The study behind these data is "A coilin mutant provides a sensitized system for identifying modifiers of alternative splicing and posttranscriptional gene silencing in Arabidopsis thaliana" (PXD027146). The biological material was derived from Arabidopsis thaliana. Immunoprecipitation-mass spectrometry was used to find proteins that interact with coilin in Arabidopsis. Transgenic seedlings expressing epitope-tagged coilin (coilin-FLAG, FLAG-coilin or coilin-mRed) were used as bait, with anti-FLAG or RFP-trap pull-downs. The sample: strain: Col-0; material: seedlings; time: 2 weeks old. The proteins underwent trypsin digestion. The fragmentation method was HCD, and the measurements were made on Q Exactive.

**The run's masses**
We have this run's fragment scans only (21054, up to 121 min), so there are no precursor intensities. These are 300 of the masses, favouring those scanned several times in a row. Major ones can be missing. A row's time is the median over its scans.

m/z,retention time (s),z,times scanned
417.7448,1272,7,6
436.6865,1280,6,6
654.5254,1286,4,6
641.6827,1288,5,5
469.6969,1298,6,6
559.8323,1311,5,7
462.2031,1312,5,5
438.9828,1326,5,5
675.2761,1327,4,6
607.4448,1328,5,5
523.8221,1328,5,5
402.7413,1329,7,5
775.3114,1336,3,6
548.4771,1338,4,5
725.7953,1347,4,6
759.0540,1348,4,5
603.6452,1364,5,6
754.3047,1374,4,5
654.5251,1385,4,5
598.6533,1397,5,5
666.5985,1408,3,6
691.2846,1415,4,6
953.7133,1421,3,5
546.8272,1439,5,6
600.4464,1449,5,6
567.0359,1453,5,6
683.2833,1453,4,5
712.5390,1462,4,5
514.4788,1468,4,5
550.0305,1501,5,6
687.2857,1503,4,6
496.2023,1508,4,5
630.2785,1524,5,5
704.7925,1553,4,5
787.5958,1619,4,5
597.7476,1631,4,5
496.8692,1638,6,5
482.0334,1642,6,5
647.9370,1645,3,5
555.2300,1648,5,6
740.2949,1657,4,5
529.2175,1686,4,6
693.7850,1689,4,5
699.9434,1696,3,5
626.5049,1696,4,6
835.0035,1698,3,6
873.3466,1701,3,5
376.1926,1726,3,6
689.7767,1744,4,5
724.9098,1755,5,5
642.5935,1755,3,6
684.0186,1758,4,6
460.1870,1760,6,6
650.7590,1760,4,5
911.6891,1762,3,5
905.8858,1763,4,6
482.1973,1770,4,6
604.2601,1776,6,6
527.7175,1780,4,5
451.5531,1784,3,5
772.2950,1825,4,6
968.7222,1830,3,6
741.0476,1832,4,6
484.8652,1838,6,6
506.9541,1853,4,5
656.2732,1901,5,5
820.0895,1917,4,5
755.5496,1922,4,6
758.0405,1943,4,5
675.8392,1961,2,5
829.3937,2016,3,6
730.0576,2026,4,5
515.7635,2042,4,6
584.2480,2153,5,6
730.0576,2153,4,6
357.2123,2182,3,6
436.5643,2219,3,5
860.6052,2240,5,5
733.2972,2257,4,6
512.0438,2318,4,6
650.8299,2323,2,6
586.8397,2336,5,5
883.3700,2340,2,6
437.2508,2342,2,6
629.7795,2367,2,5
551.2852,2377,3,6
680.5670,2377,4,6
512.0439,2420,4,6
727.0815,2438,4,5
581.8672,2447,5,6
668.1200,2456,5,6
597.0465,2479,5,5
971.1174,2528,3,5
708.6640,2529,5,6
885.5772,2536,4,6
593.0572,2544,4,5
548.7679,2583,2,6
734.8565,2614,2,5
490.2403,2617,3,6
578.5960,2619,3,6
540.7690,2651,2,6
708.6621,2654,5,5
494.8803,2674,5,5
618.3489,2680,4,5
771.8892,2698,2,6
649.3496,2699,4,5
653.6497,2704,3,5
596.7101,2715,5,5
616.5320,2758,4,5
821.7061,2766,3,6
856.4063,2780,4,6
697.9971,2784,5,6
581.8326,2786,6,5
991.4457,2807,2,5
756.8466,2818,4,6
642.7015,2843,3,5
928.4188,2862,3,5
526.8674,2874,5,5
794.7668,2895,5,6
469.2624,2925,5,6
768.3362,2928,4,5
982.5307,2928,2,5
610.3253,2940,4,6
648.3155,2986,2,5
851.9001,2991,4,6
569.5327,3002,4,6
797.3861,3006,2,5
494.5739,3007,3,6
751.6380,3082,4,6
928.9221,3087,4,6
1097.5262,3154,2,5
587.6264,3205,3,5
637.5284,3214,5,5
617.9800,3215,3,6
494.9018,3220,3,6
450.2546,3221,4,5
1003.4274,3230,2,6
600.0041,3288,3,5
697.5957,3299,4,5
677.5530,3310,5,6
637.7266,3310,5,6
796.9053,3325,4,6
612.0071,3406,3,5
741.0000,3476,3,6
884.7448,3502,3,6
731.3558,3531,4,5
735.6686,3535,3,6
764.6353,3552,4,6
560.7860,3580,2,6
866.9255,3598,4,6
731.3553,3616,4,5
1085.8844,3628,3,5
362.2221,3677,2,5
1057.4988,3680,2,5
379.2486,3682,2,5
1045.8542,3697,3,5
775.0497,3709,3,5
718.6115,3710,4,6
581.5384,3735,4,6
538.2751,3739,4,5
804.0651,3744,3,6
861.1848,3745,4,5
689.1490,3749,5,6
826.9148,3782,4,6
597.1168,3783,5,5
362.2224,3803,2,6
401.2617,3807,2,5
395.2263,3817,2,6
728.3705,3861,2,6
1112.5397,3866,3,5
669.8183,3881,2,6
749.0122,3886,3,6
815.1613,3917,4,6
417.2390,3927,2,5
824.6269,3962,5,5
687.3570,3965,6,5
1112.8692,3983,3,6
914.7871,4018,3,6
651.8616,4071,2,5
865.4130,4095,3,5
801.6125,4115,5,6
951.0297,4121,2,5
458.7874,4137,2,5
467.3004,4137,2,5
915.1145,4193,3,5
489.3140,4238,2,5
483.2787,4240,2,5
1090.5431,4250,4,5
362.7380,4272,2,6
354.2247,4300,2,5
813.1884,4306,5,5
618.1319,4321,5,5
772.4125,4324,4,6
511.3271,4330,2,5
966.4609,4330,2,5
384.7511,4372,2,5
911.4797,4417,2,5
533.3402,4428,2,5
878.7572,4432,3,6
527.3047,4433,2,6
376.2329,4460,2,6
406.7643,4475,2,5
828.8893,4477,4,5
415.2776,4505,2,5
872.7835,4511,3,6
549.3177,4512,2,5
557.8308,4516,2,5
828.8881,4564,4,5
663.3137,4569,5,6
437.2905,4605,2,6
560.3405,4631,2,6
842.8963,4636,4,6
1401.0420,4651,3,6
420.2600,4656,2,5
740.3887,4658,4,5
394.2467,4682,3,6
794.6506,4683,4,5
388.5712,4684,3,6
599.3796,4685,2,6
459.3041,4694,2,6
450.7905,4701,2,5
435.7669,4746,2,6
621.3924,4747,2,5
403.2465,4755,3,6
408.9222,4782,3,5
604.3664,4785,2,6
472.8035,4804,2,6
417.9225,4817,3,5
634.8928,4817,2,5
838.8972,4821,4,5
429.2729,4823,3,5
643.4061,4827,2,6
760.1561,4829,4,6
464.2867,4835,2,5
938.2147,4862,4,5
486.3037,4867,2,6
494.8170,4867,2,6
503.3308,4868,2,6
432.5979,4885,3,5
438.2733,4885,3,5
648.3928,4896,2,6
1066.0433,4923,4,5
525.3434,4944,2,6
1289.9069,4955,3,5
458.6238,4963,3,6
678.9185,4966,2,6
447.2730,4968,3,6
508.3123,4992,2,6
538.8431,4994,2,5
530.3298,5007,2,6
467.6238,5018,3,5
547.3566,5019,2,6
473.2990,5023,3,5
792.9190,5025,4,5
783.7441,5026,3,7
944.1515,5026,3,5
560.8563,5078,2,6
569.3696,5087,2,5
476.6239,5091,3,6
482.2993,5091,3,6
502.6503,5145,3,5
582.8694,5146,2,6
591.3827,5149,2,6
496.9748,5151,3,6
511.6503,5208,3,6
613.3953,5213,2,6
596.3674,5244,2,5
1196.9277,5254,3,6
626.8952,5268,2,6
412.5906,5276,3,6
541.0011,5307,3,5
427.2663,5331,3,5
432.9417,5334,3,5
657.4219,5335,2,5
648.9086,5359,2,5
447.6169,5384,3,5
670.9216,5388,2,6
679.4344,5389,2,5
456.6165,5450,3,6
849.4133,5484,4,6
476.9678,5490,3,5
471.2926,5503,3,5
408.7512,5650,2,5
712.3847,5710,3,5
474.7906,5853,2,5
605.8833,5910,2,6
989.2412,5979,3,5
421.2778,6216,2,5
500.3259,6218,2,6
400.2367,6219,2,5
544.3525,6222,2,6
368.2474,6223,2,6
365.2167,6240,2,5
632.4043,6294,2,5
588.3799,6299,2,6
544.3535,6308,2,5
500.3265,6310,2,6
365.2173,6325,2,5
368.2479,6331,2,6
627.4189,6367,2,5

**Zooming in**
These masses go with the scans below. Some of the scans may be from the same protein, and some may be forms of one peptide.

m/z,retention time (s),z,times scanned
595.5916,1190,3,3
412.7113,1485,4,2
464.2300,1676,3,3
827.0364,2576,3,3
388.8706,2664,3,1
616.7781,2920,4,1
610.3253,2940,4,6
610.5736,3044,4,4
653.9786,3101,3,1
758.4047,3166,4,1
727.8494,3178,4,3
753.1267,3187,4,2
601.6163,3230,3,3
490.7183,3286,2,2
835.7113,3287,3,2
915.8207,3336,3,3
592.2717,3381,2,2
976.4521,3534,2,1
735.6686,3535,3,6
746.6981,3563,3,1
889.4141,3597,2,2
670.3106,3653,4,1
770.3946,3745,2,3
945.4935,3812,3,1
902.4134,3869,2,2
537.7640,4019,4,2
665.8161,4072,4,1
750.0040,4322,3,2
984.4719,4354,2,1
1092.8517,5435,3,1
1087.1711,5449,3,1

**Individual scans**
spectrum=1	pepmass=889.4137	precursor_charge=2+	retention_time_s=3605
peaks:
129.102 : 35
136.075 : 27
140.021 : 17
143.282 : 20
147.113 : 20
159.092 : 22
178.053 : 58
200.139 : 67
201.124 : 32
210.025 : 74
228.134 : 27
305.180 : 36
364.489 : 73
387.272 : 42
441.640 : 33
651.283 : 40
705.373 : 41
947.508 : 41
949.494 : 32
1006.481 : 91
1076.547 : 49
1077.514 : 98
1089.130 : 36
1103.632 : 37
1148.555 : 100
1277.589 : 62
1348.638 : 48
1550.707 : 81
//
Peak labels: 387.272 is y3 +LVR, 1006.481 is y8, 1077.514 is y9 +A, 1148.555 is y10 +A, 1277.589 is y11 +E, 1348.638 is y12 +A, 1550.707 is y14 +SD, 228.134 is b2 +NL, 200.139 is a2, 201.124 is internal LS
Best match: NLSDAEAAAC(cam)LC(cam)DLVR (good)
From: Hydrophobic seed protein domain-containing protein (C24_LOCUS18868, A0A5S9XUT2)

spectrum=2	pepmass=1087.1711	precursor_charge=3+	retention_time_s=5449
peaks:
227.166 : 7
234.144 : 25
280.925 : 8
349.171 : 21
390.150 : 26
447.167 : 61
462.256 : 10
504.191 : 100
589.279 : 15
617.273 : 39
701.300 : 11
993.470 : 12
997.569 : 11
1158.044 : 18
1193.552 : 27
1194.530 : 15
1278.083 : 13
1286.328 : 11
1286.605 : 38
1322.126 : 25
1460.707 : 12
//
Peak labels: 234.144 is y2 +SK, 349.171 is y3 +D, 462.256 is y4 +I, 1158.044 is y20^2, 1193.552 is y21^2 +A, 1286.605 is y22^2 +W, 1322.126 is y23^2 +A, 390.150 is b3 +C(pyrocam)FV, 447.167 is b4 +G, 504.191 is b5 +G, 617.273 is b6 +L, 1278.083 is y22-NH3^2, 589.279 is a6
Best match: C(pyrocam)FVGGLAWATNDEDLQRTFSQFGDVIDSK (tentative)
From: Glycine-rich RNA-binding protein 8 (RBG8, Q03251), if the peptide is right

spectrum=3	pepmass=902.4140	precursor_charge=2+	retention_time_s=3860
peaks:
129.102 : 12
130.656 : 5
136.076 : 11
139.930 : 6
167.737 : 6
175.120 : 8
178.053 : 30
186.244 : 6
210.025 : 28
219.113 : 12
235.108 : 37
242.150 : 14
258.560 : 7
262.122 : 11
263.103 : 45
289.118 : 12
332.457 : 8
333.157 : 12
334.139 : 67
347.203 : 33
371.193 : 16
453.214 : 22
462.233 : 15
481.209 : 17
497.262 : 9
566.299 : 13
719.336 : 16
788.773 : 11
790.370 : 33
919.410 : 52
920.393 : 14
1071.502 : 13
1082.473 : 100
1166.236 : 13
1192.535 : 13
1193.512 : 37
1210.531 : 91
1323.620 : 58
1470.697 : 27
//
Peak labels: 175.120 is y1 +R, 347.203 is y3 +AT, 462.233 is y4 +D, 719.336 is y6 +QE, 790.370 is y7 +A, 919.410 is y8 +E, 1082.473 is y9 +Y, 1210.531 is y10 +Q, 1323.620 is y11 +I, 1470.697 is y12 +F, 263.103 is b2 +N(deam)F, 334.139 is b3 +A, 481.209 is b4 +F, 1192.535 is y10-H2O, 1193.512 is y10-NH3, 235.108 is a2, 453.214 is a4, 219.113 is internal FA, 242.150 is internal IQ, 136.076 is imm(Y)
Best match: N(deam)FAFIQYEAQEDATR (good)
From: Serine/arginine-rich splicing factor RS41 (RS41, P92966) (or a close relative)

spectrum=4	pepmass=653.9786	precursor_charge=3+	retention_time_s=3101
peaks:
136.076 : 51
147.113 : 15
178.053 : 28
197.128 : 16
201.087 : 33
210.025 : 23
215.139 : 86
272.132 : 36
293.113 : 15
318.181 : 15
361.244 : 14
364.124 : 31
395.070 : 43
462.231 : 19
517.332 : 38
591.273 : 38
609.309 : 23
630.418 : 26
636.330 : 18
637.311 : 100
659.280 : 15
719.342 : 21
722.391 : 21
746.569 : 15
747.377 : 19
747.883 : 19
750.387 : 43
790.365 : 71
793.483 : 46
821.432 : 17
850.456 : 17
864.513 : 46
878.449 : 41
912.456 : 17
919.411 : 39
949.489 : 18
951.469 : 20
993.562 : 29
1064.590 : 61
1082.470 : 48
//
Relative to scan 3, this peptide measures about 156.10 Da heavier. Recurring here: that scan's y4, y6, y7, y8 and y9. Moved by the same mass: that scan's b4 to 637.311 (b5 here).
Peak labels: 462.231 is y4, 591.273 is y5 +E, 719.342 is y6 +Q, 790.365 is y7 +A, 919.411 is y8 +E, 1082.470 is y9 +Y, 272.132 is b2 +RN(deam), 637.311 is b5 +FAF, 750.387 is b6 +I, 878.449 is b7 +Q, 609.309 is a5, 722.391 is a6, 850.456 is a7, 136.076 is imm(Y)
Best match: RN(deam)FAFIQYEAQEDATR (firm)
From: Serine/arginine-rich splicing factor RS41 (RS41, P92966) (or a close relative)

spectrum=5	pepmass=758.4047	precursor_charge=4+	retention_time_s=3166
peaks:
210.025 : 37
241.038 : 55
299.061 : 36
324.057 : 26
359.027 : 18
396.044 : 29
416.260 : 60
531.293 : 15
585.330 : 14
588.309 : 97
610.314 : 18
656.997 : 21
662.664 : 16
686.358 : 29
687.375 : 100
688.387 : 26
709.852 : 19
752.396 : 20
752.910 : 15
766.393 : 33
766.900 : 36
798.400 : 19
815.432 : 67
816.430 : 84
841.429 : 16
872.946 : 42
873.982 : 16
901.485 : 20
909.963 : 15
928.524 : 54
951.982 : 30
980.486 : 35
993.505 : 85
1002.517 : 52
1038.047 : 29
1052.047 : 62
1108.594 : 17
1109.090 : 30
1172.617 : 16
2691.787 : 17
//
Peak labels: 416.260 is y4, 531.293 is y5 +D, 588.309 is y6 +G, 687.375 is y7 +V, 815.432 is y8 +Q, 928.524 is y9 +L, 709.852 is b11^2, 766.393 is b12^2 +I, 872.946 is b14^2 +VN, 951.982 is b16^2 +TG, 1002.517 is b17^2 +T, 1052.047 is b18^2 +V, 1108.594 is b19^2 +L, 1172.617 is b20^2 +Q, 798.400 is y8-NH3, 993.505 is b17-H2O^2, 766.900 is b12^2+i, 1109.090 is b19^2+i
Best match: ERIEQYNREVTIVNTGTVLQVGDGIAR (good)
From: ATP synthase subunit alpha, chloroplastic (atpA, P56757)

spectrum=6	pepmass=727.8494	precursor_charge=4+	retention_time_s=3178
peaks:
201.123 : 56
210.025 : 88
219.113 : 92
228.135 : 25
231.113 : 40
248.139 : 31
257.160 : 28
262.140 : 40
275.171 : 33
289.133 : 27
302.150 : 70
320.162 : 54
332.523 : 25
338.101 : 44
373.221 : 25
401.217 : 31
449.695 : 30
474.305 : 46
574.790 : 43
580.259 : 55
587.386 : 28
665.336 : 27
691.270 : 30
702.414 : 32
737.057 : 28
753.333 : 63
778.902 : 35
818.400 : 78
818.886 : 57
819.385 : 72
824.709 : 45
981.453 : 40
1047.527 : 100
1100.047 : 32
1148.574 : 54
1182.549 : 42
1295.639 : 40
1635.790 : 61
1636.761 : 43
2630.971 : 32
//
Peak labels: 275.171 is y2 +QK, 474.305 is y4 +AK, 587.386 is y5 +L, 702.414 is y6 +D, 1047.527 is y9 +GC(cam)Q, 1148.574 is y10 +T, 574.790 is y10^2, 1295.639 is y11 +F, 1635.790 is y14 +PEN, 818.400 is y14^2, 219.113 is b2 +AF, 320.162 is b3 +T, 257.160 is y2-H2O, 302.150 is b3-H2O, 401.217 is b4-H2O, 201.123 is internal TV, 228.135 is internal VQ, 289.133 is internal C(cam)K, 373.221 is internal KFP
Best match: AFTVQFGSC(cam)KFPENFTGC(cam)QDLAKQK (good)
From: Photosystem I reaction center subunit N, chloroplastic (PSAN, P49107)

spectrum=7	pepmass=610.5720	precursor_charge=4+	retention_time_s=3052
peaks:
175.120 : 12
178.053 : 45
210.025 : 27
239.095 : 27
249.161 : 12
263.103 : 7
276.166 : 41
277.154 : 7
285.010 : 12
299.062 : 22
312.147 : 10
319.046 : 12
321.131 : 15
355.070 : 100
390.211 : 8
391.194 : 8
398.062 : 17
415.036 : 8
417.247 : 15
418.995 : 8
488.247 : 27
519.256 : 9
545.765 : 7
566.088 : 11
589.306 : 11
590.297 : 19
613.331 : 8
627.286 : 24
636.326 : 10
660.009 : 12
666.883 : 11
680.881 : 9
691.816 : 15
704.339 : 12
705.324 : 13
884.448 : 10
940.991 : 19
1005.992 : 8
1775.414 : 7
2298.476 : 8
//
Peak labels: 175.120 is y1 +R, 276.166 is y2 +T, 391.194 is y3 +N(deam), 519.256 is y4 +Q, 590.297 is y5 +A, 705.324 is y6 +D, 680.881 is b13^2
Best match: SSSGLRPSKTLFVINFDAQN(deam)TR (good)
From: Serine/arginine-rich splicing factor RS41 (RS41, P92966)

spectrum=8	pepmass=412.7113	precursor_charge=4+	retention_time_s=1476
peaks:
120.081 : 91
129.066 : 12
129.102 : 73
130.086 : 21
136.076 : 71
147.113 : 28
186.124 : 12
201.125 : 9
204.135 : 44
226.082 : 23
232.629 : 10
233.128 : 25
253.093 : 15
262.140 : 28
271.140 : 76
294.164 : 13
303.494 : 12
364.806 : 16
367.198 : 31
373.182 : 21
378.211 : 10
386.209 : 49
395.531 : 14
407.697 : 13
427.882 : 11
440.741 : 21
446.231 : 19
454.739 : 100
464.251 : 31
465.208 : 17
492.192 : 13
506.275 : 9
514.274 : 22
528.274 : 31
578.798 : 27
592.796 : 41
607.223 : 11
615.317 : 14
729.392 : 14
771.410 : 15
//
Peak labels: 147.113 is y1 +K, 204.135 is y2 +G, 367.198 is y3 +Y, 464.251 is y4 +P, 232.629 is y4^2, 373.182 is b3 +TRD, 615.317 is b5 +LE, 771.410 is b6 +R, 386.209 is b6^2, 454.739 is b7^2 +H, 303.494 is b7^3, 528.274 is b8^2 +F, 592.796 is b9^2 +E, 395.531 is b9^3, 427.882 is b10^3 +P, 129.102 is y1-H2O, 130.086 is y1-NH3, 186.124 is y2-H2O, 446.231 is b7-NH3^2, 120.081 is imm(F), 136.076 is imm(Y)
Best match: TRDLERHFEPYGK (firm)
From: Serine/arginine-rich splicing factor RS41 (RS41, P92966)

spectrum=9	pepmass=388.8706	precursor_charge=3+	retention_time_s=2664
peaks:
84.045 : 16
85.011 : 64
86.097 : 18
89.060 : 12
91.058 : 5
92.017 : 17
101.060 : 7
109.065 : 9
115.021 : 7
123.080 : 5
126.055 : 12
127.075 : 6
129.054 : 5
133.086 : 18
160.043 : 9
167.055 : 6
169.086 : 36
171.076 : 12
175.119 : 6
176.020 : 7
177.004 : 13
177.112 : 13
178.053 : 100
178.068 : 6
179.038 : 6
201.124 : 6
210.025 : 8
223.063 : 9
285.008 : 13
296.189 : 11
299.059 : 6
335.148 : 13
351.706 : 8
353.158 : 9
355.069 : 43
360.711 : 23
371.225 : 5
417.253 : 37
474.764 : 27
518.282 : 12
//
Peak labels: 175.119 is y1 +R, 296.189 is y4^2 +RLF, 360.711 is y5^2 +E, 417.253 is y6^2 +L, 474.764 is y7^2 +D, 518.282 is y8^2 +S, 351.706 is y5-H2O^2, 84.045 is imm(E-H2O), 86.097 is imm(L/I)
Best match: ESDLERLFR (firm)
From: Serine/arginine-rich splicing factor RS41 (RS41, P92966)

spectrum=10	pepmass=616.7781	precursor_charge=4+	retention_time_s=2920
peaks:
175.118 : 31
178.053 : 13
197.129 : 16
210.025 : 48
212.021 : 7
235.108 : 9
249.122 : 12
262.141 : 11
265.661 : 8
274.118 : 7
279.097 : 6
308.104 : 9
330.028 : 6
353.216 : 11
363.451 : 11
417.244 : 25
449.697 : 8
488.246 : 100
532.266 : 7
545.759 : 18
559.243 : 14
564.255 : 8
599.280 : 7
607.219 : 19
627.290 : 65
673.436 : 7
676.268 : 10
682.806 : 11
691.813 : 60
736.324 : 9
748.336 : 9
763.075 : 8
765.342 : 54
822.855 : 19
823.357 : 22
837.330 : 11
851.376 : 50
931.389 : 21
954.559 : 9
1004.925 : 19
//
Peak labels: 175.118 is y1 +R, 417.244 is y3 +LE, 532.266 is y4 +D, 748.336 is y6 +ES, 488.246 is y8^2 +AR, 545.759 is y9^2 +D, 627.290 is y10^2 +Y, 691.813 is y11^2 +E, 765.342 is y12^2 +F, 822.855 is y13^2 +N(deam), 851.376 is y14^2 +G, 931.389 is y15^2 +C(cam), 1004.925 is y16^2 +F, 682.806 is y11-H2O^2, 197.129 is internal PV, 279.097 is internal YD, 308.104 is internal FC(cam), 823.357 is y13^2+i
Best match: MKPVFC(cam)GN(deam)FEYDARESDLER (firm)
From: Serine/arginine-rich splicing factor RS41 (RS41, P92966)

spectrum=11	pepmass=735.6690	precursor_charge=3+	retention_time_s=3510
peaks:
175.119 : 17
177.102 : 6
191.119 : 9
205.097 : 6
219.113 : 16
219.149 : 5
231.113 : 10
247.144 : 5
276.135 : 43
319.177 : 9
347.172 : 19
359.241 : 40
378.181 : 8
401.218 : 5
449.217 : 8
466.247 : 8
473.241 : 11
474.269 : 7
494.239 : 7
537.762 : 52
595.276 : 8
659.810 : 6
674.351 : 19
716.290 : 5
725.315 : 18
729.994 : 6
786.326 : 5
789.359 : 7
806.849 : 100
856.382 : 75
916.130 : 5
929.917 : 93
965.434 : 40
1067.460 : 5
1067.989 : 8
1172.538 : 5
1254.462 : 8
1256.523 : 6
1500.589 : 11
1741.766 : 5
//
Peak labels: 175.119 is y1 +R, 359.241 is y3 +AI, 474.269 is y4 +D, 674.351 is y6 +AE, 473.241 is y8^2 +RD, 537.762 is y9^2 +E, 595.276 is y10^2 +D, 725.315 is y12^2 +ME, 806.849 is y13^2 +Y, 856.382 is y14^2 +V, 929.917 is y15^2 +F, 965.434 is y16^2 +A, 276.135 is b3 +AGF, 347.172 is b4 +A, 494.239 is b5 +F, 319.177 is a4, 466.247 is a5, 729.994 is parent-NH3^3, 177.102 is internal GF-CO, 191.119 is internal FA-CO, 205.097 is internal GF, 219.113 is internal FA, 219.149 is internal FV-CO, 247.144 is internal FV
Best match: AGFAFVYMEDERDAEDAIR (firm)
From: Serine/arginine-rich splicing factor RS41 (RS41, P92966) (or a close relative)

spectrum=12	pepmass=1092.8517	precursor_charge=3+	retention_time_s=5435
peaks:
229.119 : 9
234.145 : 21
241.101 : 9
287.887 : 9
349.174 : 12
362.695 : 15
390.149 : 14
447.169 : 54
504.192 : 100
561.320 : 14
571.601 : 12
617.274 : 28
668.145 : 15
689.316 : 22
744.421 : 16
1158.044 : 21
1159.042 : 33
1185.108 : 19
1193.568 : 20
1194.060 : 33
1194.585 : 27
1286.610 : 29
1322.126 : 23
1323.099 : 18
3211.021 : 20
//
Peak labels: 234.145 is y2 +SK, 349.174 is y3 +D, 561.320 is y5 +VI, 1158.044 is y20^2, 1193.568 is y21^2 +A, 1286.610 is y22^2 +W, 1322.126 is y23^2 +A, 1194.060 is y21^2+i
Best match: C(cam)FVGGLAWATNDEDLQRTFSQFGDVIDSK (good)
From: Glycine-rich RNA-binding protein 8 (RBG8, Q03251)

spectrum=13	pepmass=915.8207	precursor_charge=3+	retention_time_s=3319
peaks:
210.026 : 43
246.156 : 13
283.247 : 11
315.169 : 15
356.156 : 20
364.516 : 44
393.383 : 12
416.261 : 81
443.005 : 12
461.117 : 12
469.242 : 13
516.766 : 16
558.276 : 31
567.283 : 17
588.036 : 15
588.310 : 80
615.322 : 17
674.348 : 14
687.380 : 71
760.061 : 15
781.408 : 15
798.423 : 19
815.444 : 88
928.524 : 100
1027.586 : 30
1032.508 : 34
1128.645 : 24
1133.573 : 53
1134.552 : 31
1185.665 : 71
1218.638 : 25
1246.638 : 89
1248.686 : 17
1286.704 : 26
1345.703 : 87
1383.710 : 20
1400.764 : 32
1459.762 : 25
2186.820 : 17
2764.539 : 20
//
Relative to scan 5, the neutral mass is about 285.15 Da lighter. Shared peaks include that scan's y4, y6, y7, y8 and y9. Moved by the same mass, divided by the ion's charge: scan 5's b11^2 to 567.283 (b9^2 here).
Peak labels: 246.156 is y2 +AR, 416.261 is y4 +GI, 588.310 is y6 +GD, 687.380 is y7 +V, 815.444 is y8 +Q, 928.524 is y9 +L, 1027.586 is y10 +V, 1128.645 is y11 +T, 1185.665 is y12 +G, 1286.704 is y13 +T, 1400.764 is y14 +N, 1032.508 is b8, 516.766 is b8^2, 1133.573 is b9 +T, 567.283 is b9^2, 1246.638 is b10 +I, 1345.703 is b11 +V, 1459.762 is b12 +N, 798.423 is y8-NH3, 1383.710 is y14-NH3, 558.276 is b9-H2O^2, 615.322 is b10-NH3^2, 315.169 is internal VNT
Best match: IEQYNREVTIVNTGTVLQVGDGIAR (firm)
From: ATP synthase subunit alpha, chloroplastic (atpA, P56757)

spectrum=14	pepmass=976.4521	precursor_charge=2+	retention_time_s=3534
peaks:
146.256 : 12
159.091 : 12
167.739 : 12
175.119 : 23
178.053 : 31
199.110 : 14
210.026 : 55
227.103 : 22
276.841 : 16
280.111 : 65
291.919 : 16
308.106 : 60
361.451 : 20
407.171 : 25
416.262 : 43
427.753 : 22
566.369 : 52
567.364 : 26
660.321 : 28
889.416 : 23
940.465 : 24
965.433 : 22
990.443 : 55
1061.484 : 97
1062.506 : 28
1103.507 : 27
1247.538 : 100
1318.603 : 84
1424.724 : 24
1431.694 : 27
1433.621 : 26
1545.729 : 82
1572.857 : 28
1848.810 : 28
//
Peak labels: 175.119 is y1 +R, 416.262 is y3 +LQ, 990.443 is y8, 1061.484 is y9 +A, 1318.603 is y11 +AW, 1431.694 is y12 +L, 1545.729 is y14 +GG, 308.106 is b2 +C(cam)F, 407.171 is b3 +V, 280.111 is a2, 159.091 is imm(W)
Best match: C(cam)FVGGLAWATNDEDLQR (firm)
From: Glycine-rich RNA-binding protein 8 (RBG8, Q03251)

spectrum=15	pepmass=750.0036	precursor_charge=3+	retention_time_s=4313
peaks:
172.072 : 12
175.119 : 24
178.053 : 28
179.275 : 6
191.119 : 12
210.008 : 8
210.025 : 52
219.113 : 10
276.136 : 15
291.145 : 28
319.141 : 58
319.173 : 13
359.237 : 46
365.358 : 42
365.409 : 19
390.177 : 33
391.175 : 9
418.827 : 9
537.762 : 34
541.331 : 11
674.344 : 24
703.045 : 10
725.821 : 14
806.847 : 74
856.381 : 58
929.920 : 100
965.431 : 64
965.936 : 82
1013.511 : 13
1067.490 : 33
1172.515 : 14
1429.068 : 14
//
Compared with scan 11, this peptide measures about 43.00 Da heavier. Shared peaks include scan 11's y1, y3, y6, y9^2, y13^2, y14^2, y15^2 and y16^2. Shifted by that mass: scan 11's b3 to 319.141, b4 to 390.177.
Peak labels: 175.119 is y1 +R, 359.237 is y3 +AI, 674.344 is y6 +AED, 537.762 is y9^2 +ERD, 806.847 is y13^2, 856.381 is y14^2 +V, 929.920 is y15^2 +F, 965.431 is y16^2 +A, 1067.490 is y18^2 +GF, 172.072 is b2 +(carb)-AG, 319.141 is b3 +F, 390.177 is b4 +A, 1172.515 is y10-NH3, 291.145 is a3, 191.119 is internal FA-CO, 219.113 is internal FA, 276.136 is internal GFA, 965.936 is y16^2+i
Best match: (carb)-AGFAFVYMEDERDAEDAIR (good)
From: Serine/arginine-rich splicing factor RS41 (RS41, P92966) (or a close relative)

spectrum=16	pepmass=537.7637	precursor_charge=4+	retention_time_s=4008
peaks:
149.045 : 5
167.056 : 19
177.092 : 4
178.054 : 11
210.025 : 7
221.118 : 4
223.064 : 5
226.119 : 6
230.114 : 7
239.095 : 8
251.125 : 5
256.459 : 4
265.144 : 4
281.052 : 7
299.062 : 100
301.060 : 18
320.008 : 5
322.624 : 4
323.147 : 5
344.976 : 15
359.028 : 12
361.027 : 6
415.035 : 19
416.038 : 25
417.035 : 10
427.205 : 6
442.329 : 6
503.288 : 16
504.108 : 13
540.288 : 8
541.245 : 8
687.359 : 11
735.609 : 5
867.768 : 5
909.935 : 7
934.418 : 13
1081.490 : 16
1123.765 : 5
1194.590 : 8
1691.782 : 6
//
Peak labels: 427.205 is y3 +RHD, 540.288 is y4 +I, 687.359 is y5 +F, 934.418 is y7 +SC(cam), 1081.490 is y8 +F, 541.245 is y8^2, 230.114 is b2 +TQ
Best match: TQTSFFNKLFSC(cam)FIRHD (good)
From: Non-specific phospholipase C4 (NPC4, Q9SRQ7)

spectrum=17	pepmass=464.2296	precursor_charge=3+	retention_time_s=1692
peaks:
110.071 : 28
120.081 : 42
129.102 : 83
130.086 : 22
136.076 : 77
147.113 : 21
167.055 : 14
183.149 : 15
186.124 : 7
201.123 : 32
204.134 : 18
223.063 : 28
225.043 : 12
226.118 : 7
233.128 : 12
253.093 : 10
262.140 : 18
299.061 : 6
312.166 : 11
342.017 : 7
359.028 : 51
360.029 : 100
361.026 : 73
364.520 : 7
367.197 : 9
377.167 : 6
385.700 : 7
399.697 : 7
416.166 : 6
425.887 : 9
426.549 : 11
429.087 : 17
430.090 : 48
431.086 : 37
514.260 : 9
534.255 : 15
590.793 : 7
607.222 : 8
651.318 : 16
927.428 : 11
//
Against scan 8, the neutral mass is about 257.15 Da lighter. Recurring here: that scan's y1, y2 and y3. Moved by the same mass, divided by the ion's charge: that scan's b6 to 514.260 (b4 here), b8^2 to 399.697 (b6^2 here).
Peak labels: 147.113 is y1 +K, 204.134 is y2 +G, 367.197 is y3 +Y, 425.887 is y10^3, 514.260 is b4, 651.318 is b5 +H, 399.697 is b6^2 +F, 927.428 is b7 +E, 129.102 is y1-H2O, 130.086 is y1-NH3, 186.124 is y2-H2O, 201.123 is a2, 110.071 is imm(H), 120.081 is imm(F), 136.076 is imm(Y)
Best match: DLERHFEPYGK (firm)
From: Serine/arginine-rich splicing factor RS41 (RS41, P92966)

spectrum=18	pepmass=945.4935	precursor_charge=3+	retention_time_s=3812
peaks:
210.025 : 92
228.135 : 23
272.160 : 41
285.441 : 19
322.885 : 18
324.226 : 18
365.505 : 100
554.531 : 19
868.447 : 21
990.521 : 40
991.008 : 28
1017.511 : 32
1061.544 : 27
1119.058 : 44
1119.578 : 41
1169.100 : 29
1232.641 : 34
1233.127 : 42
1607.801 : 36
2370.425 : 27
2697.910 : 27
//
Peak labels: 1017.511 is y9, 1607.801 is y13, 868.447 is y14^2 +K, 1061.544 is y18^2, 1119.058 is y19^2 +D, 272.160 is b3 +SAI
Best match: SAIVQVDAAPFKQWYLSHYGVELGR (good)
From: Small ribosomal subunit protein eS8z (RPS8A, Q93VG5)

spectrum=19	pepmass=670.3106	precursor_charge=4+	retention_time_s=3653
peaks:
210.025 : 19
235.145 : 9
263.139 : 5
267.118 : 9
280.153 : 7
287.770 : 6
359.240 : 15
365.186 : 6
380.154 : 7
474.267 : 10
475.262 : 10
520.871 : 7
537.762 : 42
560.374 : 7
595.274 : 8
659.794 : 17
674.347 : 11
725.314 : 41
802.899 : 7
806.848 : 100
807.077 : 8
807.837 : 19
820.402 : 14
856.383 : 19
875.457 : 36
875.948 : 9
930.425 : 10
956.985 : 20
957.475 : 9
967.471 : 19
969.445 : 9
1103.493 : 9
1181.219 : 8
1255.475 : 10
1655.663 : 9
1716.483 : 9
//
Relative to scan 11, the neutral mass is about 473.23 Da heavier. The peaks in common include scan 11's y3, y4, y6, y9^2, y10^2, y12^2, y13^2 and y14^2. Shifted by that mass: scan 11's b4 to 820.402 (b8 here), b5 to 967.471 (b9 here).
Peak labels: 359.240 is y3 +AIR, 474.267 is y4 +D, 674.347 is y6 +AE, 537.762 is y9^2 +ERD, 595.274 is y10^2 +D, 659.794 is y11^2 +E, 725.314 is y12^2 +M, 806.848 is y13^2 +Y, 856.383 is y14^2 +V, 820.402 is b8, 967.471 is b9 +F, 235.145 is internal VY-CO, 263.139 is internal VY
Best match: VDMKAGFAFVYMEDERDAEDAIR (good)
From: Serine/arginine-rich splicing factor RS41 (RS41, P92966) (or a close relative)

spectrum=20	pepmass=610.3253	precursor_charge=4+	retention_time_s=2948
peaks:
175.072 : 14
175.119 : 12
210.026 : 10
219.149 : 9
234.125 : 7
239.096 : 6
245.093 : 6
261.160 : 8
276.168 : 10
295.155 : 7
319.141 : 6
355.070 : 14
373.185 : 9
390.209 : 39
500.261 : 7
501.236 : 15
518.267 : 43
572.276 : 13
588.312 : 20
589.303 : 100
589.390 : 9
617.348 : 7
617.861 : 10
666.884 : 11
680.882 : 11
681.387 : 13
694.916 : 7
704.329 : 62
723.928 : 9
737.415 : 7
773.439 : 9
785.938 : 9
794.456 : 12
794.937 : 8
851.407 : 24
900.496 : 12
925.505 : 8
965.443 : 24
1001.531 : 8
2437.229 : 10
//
Against scan 7, this peptide measures about 0.99 Da lighter. Recurring here: scan 7's b13^2, y1 and y2. Moved by the same mass: that scan's y3 to 390.209, y4 to 518.267, y5 to 589.303, y6 to 704.329.
Peak labels: 175.119 is y1 +R, 276.168 is y2 +T, 390.209 is y3 +N, 518.267 is y4 +Q, 589.303 is y5 +A, 295.155 is y5^2, 704.329 is y6 +D, 851.407 is y7 +F, 965.443 is y8 +N, 175.072 is b2 +SS, 588.312 is b6, 900.496 is b9 +PSK, 1001.531 is b10 +T, 680.882 is b13^2 +LFV, 737.415 is b14^2 +I, 794.456 is b15^2 +N, 925.505 is b17^2 +FD, 373.185 is y3-NH3, 500.261 is y4-H2O, 501.236 is y4-NH3, 572.276 is y5-NH3, 785.938 is b15-NH3^2, 261.160 is internal LF, 681.387 is b13^2+i
Best match: SSSGLRPSKTLFVINFDAQNTR (firm)
From: Serine/arginine-rich splicing factor RS41 (RS41, P92966)

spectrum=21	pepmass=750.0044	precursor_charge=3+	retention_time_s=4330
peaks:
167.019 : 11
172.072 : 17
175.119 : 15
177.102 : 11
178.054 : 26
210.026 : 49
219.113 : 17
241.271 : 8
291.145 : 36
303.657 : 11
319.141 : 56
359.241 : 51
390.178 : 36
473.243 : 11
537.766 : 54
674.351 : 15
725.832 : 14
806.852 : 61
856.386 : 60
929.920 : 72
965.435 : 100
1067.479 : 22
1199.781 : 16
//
Same precursor as scan 15 and at about the same time. The peaks in common include scan 15's y3, y6, y9^2, y13^2, y14^2, y15^2, y16^2 and y18^2.
Peak labels: 175.119 is y1 +R, 359.241 is y3 +AI, 674.351 is y6 +AED, 473.243 is y8^2 +RD, 537.766 is y9^2 +E, 806.852 is y13^2, 856.386 is y14^2 +V, 929.920 is y15^2 +F, 965.435 is y16^2 +A, 1067.479 is y18^2 +GF, 172.072 is b2 +(carb)-AG, 319.141 is b3 +F, 390.178 is b4 +A, 291.145 is a3, 219.113 is internal FA
Best match: (carb)-AGFAFVYMEDERDAEDAIR (good)
From: Serine/arginine-rich splicing factor RS41 (RS41, P92966) (or a close relative)

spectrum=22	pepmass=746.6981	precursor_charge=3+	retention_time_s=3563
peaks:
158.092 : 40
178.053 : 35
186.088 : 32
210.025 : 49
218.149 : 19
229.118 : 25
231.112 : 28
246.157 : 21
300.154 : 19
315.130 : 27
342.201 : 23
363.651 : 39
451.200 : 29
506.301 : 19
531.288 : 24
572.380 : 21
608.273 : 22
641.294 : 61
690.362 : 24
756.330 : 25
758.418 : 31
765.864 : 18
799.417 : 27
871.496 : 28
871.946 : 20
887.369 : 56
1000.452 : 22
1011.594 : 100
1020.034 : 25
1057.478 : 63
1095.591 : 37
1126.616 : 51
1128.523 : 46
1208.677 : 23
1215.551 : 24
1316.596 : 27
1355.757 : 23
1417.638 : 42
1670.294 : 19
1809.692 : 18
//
Peak labels: 246.157 is y2 +AR, 641.294 is y5 +HEE, 756.330 is y6 +D, 887.369 is y7 +M, 1000.452 is y8 +I, 1057.478 is y9 +G, 1128.523 is y10 +A, 1215.551 is y11 +S, 608.273 is y11^2, 1316.596 is y12 +T, 1417.638 is y13 +T, 765.864 is y14^2 +L, 871.946 is y16^2 +IV, 158.092 is y1-NH3, 690.362 is b6-H2O
Best match: QFGYIVLTTSAGIMDHEEAR (firm)
From: Small ribosomal subunit protein uS8z/uS8w (RPS15AA, P42798) (or a close relative)

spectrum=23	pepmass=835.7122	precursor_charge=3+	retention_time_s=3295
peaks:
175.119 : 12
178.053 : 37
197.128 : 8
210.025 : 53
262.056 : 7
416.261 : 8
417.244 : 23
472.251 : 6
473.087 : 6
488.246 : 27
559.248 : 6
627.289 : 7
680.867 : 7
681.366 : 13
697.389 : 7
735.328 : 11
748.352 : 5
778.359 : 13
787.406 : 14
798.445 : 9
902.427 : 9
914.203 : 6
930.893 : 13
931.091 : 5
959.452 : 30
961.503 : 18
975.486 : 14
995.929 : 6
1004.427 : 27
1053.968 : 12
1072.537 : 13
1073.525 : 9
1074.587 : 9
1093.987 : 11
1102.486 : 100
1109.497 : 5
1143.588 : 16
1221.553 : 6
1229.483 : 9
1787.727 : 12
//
Against scan 10, the neutral mass is about 41.03 Da heavier. The peaks in common include scan 10's y1, y3, y6, y8^2 and y10^2.
Peak labels: 175.119 is y1 +R, 417.244 is y3 +LE, 748.352 is y6 +ESD, 975.486 is y8 +AR, 488.246 is y8^2, 627.289 is y10^2 +YD, 930.893 is y15^2, 1004.427 is y16^2 +F, 1053.968 is y17^2 +V, 1102.486 is y18^2 +P, 735.328 is y18^3, 1093.987 is y18-NH3^2, 197.128 is internal PV
Best match: (ac)-MKPVFC(cam)GNFEYDARESDLER (good)
From: Serine/arginine-rich splicing factor RS41 (RS41, P92966)

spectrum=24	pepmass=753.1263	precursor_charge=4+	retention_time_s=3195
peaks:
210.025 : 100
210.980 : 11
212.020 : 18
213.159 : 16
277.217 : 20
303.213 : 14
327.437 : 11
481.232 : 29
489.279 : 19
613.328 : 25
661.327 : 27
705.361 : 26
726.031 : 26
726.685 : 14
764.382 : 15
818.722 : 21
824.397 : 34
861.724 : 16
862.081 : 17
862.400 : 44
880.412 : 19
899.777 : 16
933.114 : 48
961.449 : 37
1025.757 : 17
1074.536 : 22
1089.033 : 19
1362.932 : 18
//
Peak labels: 303.213 is y2 +KR, 489.279 is y4 +GE, 661.327 is y6 +GD, 824.397 is y7 +Y, 961.449 is y8 +H, 481.232 is y8^2, 1074.536 is y9 +I, 726.031 is y18^3, 764.382 is y19^3 +D, 818.722 is y20^3 +Y, 861.724 is y21^3 +E, 933.114 is y23^3 +TI, 213.159 is b2 +IV
Best match: IVTIEYDPNRNAYIC(cam)LIHYGDGEKR (good)
From: Large ribosomal subunit protein uL2cz/uL2cy (rpl2-A, P56791)

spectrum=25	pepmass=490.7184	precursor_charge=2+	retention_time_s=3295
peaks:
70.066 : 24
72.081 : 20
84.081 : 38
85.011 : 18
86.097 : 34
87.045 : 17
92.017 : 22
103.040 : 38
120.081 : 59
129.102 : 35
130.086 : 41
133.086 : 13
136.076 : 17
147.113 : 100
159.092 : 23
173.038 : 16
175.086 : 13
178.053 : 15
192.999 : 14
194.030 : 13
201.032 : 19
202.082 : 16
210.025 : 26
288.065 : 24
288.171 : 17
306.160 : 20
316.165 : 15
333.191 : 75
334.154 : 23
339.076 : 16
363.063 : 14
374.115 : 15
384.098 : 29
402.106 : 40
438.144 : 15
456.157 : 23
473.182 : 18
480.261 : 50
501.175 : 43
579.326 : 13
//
Peak labels: 147.113 is y1 +K, 333.191 is y2 +W, 480.261 is y3 +F, 579.326 is y4 +V, 201.032 is b2 +C(pyrocam)G, 288.065 is b3 +S, 402.106 is b4 +N, 501.175 is b5 +V, 129.102 is y1-H2O, 130.086 is y1-NH3, 316.165 is y2-NH3, 384.098 is b4-H2O, 173.038 is a2, 374.115 is a4, 473.182 is a5, 202.082 is internal SN, 306.160 is internal FW-CO, 334.154 is internal FW, 72.081 is imm(V), 84.081 is imm(K-NH3), 120.081 is imm(F), 159.092 is imm(W)
Best match: C(pyrocam)GSNVFWK (fair)
From: Photosystem I reaction center subunit N, chloroplastic (PSAN, P49107), if the peptide is right

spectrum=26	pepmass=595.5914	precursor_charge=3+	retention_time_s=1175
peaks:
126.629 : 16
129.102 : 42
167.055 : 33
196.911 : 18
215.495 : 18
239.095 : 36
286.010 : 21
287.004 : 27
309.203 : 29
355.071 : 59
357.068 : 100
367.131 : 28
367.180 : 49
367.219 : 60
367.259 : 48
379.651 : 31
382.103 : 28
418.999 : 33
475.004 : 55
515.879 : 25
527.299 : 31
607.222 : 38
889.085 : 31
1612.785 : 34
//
Peak labels: no ion series assigned
Best match: unidentified

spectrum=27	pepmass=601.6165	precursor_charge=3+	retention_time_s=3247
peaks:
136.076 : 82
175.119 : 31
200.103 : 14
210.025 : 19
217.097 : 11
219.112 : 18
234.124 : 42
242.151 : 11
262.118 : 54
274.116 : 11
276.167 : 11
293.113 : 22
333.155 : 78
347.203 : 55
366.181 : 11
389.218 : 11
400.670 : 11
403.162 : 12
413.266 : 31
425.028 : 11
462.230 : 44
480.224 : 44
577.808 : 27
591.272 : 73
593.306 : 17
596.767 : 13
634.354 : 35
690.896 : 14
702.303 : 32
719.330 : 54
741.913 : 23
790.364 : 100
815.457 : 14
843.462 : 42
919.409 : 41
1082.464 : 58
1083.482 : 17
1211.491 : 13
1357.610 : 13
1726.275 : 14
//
Compared with scan 3, this peptide measures about 0.99 Da lighter. The peaks in common include scan 3's y1, y3, y4, y6, y7, y8 and y9. Moved by the same mass: scan 3's b2 to 262.118, b3 to 333.155, b4 to 480.224.
Peak labels: 175.119 is y1 +R, 276.167 is y2 +T, 347.203 is y3 +A, 462.230 is y4 +D, 591.272 is y5 +E, 719.330 is y6 +Q, 790.364 is y7 +A, 919.409 is y8 +E, 1082.464 is y9 +Y, 262.118 is b2 +NF, 333.155 is b3 +A, 480.224 is b4 +F, 593.306 is b5 +I, 702.303 is y6-NH3, 596.767 is y10-H2O^2, 234.124 is a2, 200.103 is internal AQ, 219.112 is internal FA, 242.151 is internal IQ, 293.113 is internal YE, 366.181 is internal FAF, 389.218 is internal FIQ, 136.076 is imm(Y)
Best match: NFAFIQYEAQEDATR (firm)
From: Serine/arginine-rich splicing factor RS41 (RS41, P92966) (or a close relative)

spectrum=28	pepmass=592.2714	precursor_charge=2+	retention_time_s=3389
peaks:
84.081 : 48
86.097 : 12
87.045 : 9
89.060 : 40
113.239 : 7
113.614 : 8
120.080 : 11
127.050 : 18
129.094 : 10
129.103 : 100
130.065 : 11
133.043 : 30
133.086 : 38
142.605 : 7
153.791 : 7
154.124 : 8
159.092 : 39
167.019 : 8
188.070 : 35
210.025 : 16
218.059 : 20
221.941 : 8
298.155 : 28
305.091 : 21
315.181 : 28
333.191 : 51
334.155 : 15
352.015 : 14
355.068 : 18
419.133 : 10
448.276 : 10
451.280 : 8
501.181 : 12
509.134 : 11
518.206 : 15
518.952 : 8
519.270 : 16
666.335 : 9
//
Peak labels: 333.191 is y2 +KW, 519.270 is y3 +W, 666.335 is y4 +F, 218.059 is b2 +C(cam)G, 305.091 is b3 +S, 419.133 is b4 +N, 518.206 is b5 +V, 315.181 is y2-H2O, 501.181 is b5-NH3, 133.043 is a1, 84.081 is imm(K-NH3), 120.080 is imm(F), 159.092 is imm(W)
Best match: C(cam)GSNVFWKW (firm)
From: Photosystem I reaction center subunit N, chloroplastic (PSAN, P49107)

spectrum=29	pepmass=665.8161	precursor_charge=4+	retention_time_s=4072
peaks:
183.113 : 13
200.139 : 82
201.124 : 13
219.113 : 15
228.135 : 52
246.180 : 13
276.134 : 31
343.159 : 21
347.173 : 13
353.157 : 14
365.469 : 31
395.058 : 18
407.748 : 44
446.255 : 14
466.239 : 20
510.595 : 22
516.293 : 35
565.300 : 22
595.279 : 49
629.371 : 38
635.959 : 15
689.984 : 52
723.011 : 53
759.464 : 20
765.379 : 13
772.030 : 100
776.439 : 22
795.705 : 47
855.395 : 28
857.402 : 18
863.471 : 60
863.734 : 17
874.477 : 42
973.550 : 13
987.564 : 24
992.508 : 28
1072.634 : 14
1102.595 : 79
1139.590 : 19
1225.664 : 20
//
Relative to scan 11, this peptide measures about 455.25 Da heavier. Shared peaks include that scan's b3 and b4. Moved by the same mass, divided by the ion's charge: that scan's y9^2 to 765.379 (y13^2 here).
Peak labels: 407.748 is y7^2, 565.300 is y10^2 +AED, 765.379 is y13^2 +ERD, 510.595 is y13^3, 689.984 is y17^3, 723.011 is y18^3 +V, 772.030 is y19^3 +F, 795.705 is y20^3 +A, 863.734 is y22^3 +GF, 276.134 is b3 +AGF, 347.173 is b4 +A
Best match: AGFAFVYMEDERDAEDAIRALDR (good)
From: Serine/arginine-rich splicing factor RS41 (RS41, P92966) (or a close relative)
Another precursor seems to contribute: THNLEPYFESFINNLR, 3+, precursor 665.33. Ions: 353.157 is b3, 466.239 is b4, 595.279 is b5, 629.371 is y5, 776.439 is y6, 855.395 is b7, 863.471 is y7, 1139.590 is y9

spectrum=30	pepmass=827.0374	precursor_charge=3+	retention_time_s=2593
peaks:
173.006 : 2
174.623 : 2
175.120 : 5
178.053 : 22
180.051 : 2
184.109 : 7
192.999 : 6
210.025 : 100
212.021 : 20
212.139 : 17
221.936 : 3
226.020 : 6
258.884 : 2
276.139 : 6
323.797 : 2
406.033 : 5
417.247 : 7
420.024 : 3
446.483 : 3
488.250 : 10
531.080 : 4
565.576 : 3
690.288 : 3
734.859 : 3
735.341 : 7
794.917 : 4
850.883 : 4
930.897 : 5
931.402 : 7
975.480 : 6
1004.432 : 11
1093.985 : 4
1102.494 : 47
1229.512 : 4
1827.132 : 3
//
Relative to scan 10, the neutral mass is about 15.01 Da heavier. Recurring here: that scan's y1, y3 and y8^2.
Peak labels: 175.120 is y1 +R, 417.247 is y3 +LE, 975.480 is y8, 488.250 is y8^2, 850.883 is y14^2, 1004.432 is y16^2 +FC(cam), 1102.494 is y18^2 +PV, 276.139 is b2 +M(ox)K, 1093.985 is y18-NH3^2, 212.139 is b2-CH4SO
Best match: M(ox)KPVFC(cam)GNFEYDARESDLER (good)
From: Serine/arginine-rich splicing factor RS41 (RS41, P92966)

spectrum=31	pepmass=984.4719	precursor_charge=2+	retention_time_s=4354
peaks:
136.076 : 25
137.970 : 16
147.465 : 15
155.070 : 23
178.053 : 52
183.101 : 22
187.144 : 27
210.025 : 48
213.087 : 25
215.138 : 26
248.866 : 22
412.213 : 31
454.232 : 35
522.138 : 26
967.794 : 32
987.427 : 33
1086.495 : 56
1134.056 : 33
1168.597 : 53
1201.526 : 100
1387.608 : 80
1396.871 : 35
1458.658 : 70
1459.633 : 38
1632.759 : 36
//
Peak labels: 987.427 is y7, 1086.495 is y8 +V, 1201.526 is y9 +D, 1387.608 is y10 +W, 1458.658 is y11 +A, 215.138 is a2, 136.076 is imm(Y)
Best match: LEGPIAWDVMYNFEQR (good)
From: Phospholipase D alpha 1 (PLDALPHA1, Q38882)

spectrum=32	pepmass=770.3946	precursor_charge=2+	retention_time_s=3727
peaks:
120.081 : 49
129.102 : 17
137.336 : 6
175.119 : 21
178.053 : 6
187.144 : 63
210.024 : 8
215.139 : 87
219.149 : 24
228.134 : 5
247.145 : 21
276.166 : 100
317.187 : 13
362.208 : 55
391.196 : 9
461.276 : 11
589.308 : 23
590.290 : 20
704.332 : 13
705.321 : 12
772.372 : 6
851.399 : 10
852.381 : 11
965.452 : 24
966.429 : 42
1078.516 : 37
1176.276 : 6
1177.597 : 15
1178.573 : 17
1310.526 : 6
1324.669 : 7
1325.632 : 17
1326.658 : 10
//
Compared with scan 7, the neutral mass is about 899.48 Da lighter. Recurring here: scan 7's y1, y2, y3, y5 and y6.
Peak labels: 175.119 is y1 +R, 276.166 is y2 +T, 391.196 is y3 +N(deam), 590.290 is y5 +AQ, 705.321 is y6 +D, 852.381 is y7 +F, 966.429 is y8 +N, 1178.573 is y10 +VI, 215.139 is b2 +TL, 362.208 is b3 +F, 461.276 is b4 +V, 187.144 is a2, 219.149 is internal FV-CO, 228.134 is internal IN, 247.145 is internal FV, 120.081 is imm(F)
Best match: TLFVINFDAQN(deam)TR (good)
From: Serine/arginine-rich splicing factor RS41 (RS41, P92966)

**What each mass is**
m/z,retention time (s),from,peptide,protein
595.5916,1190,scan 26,no label,-
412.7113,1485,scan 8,TRDLERHFEPYGK,RS41
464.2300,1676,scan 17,DLERHFEPYGK,RS41
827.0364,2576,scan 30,M(ox)KPVFC(cam)GNFEYDARESDLER,RS41
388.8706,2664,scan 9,ESDLERLFR,RS41
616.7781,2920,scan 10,MKPVFC(cam)GN(deam)FEYDARESDLER,RS41
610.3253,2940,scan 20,SSSGLRPSKTLFVINFDAQNTR,RS41
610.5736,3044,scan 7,SSSGLRPSKTLFVINFDAQN(deam)TR,RS41
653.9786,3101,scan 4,RN(deam)FAFIQYEAQEDATR,RS41 (or a close relative)
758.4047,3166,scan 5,ERIEQYNREVTIVNTGTVLQVGDGIAR,atpA
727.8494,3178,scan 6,AFTVQFGSC(cam)KFPENFTGC(cam)QDLAKQK,PSAN
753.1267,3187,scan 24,IVTIEYDPNRNAYIC(cam)LIHYGDGEKR,rpl2-A
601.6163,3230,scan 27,NFAFIQYEAQEDATR,RS41 (or a close relative)
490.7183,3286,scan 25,C(pyrocam)GSNVFWK (uncertain),"PSAN, if the peptide is right"
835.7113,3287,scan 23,(ac)-MKPVFC(cam)GNFEYDARESDLER,RS41
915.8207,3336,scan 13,IEQYNREVTIVNTGTVLQVGDGIAR,atpA
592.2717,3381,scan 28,C(cam)GSNVFWKW,PSAN
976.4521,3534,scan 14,C(cam)FVGGLAWATNDEDLQR,RBG8
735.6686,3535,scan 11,AGFAFVYMEDERDAEDAIR,RS41 (or a close relative)
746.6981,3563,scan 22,QFGYIVLTTSAGIMDHEEAR,RPS15AA (or a close relative)
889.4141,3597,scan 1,NLSDAEAAAC(cam)LC(cam)DLVR,Hydrophobic seed protein domain-containing protein (A0A5S9XUT2)
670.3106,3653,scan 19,VDMKAGFAFVYMEDERDAEDAIR,RS41 (or a close relative)
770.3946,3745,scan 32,TLFVINFDAQN(deam)TR,RS41
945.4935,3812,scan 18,SAIVQVDAAPFKQWYLSHYGVELGR,RPS8A
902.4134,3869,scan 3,N(deam)FAFIQYEAQEDATR,RS41 (or a close relative)
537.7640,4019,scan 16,TQTSFFNKLFSC(cam)FIRHD,NPC4
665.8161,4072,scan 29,AGFAFVYMEDERDAEDAIRALDR,RS41 (or a close relative)
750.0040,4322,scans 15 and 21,(carb)-AGFAFVYMEDERDAEDAIR,RS41 (or a close relative)
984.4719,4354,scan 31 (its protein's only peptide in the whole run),LEGPIAWDVMYNFEQR,PLDALPHA1 (rests on one peptide)
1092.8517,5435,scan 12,C(cam)FVGGLAWATNDEDLQRTFSQFGDVIDSK,RBG8
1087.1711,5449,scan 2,C(pyrocam)FVGGLAWATNDEDLQRTFSQFGDVIDSK (only a guess),"RBG8, if the peptide is right"

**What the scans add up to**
- Scans 3, 4, 7, 8, 9, 10, 11, 15, 17, 19, 20, 21, 23, 27, 29, 30 and 32: 11 peptides of Serine/arginine-rich splicing factor RS41 (RS41, P92966). These scans cover residues 1-23, 31-57, 88-122 and 130-145 of its 356 residues. 5 of the peptides could also come from a close relative.
- Scans 5 and 13: 2 peptides of ATP synthase subunit alpha, chloroplastic (atpA, P56757). These scans cover residues 15-41 of its 507 residues.
- Scans 6 and 28: 2 peptides of Photosystem I reaction center subunit N, chloroplastic (PSAN, P49107). These scans cover residues 118-142 and 163-171 of its 171 residues. Scan 25 may belong here too.
- Scans 12 and 14: 2 peptides of Glycine-rich RNA-binding protein 8 (RBG8, Q03251). These scans cover residues 8-36 of its 169 residues. Scan 2 may belong here too.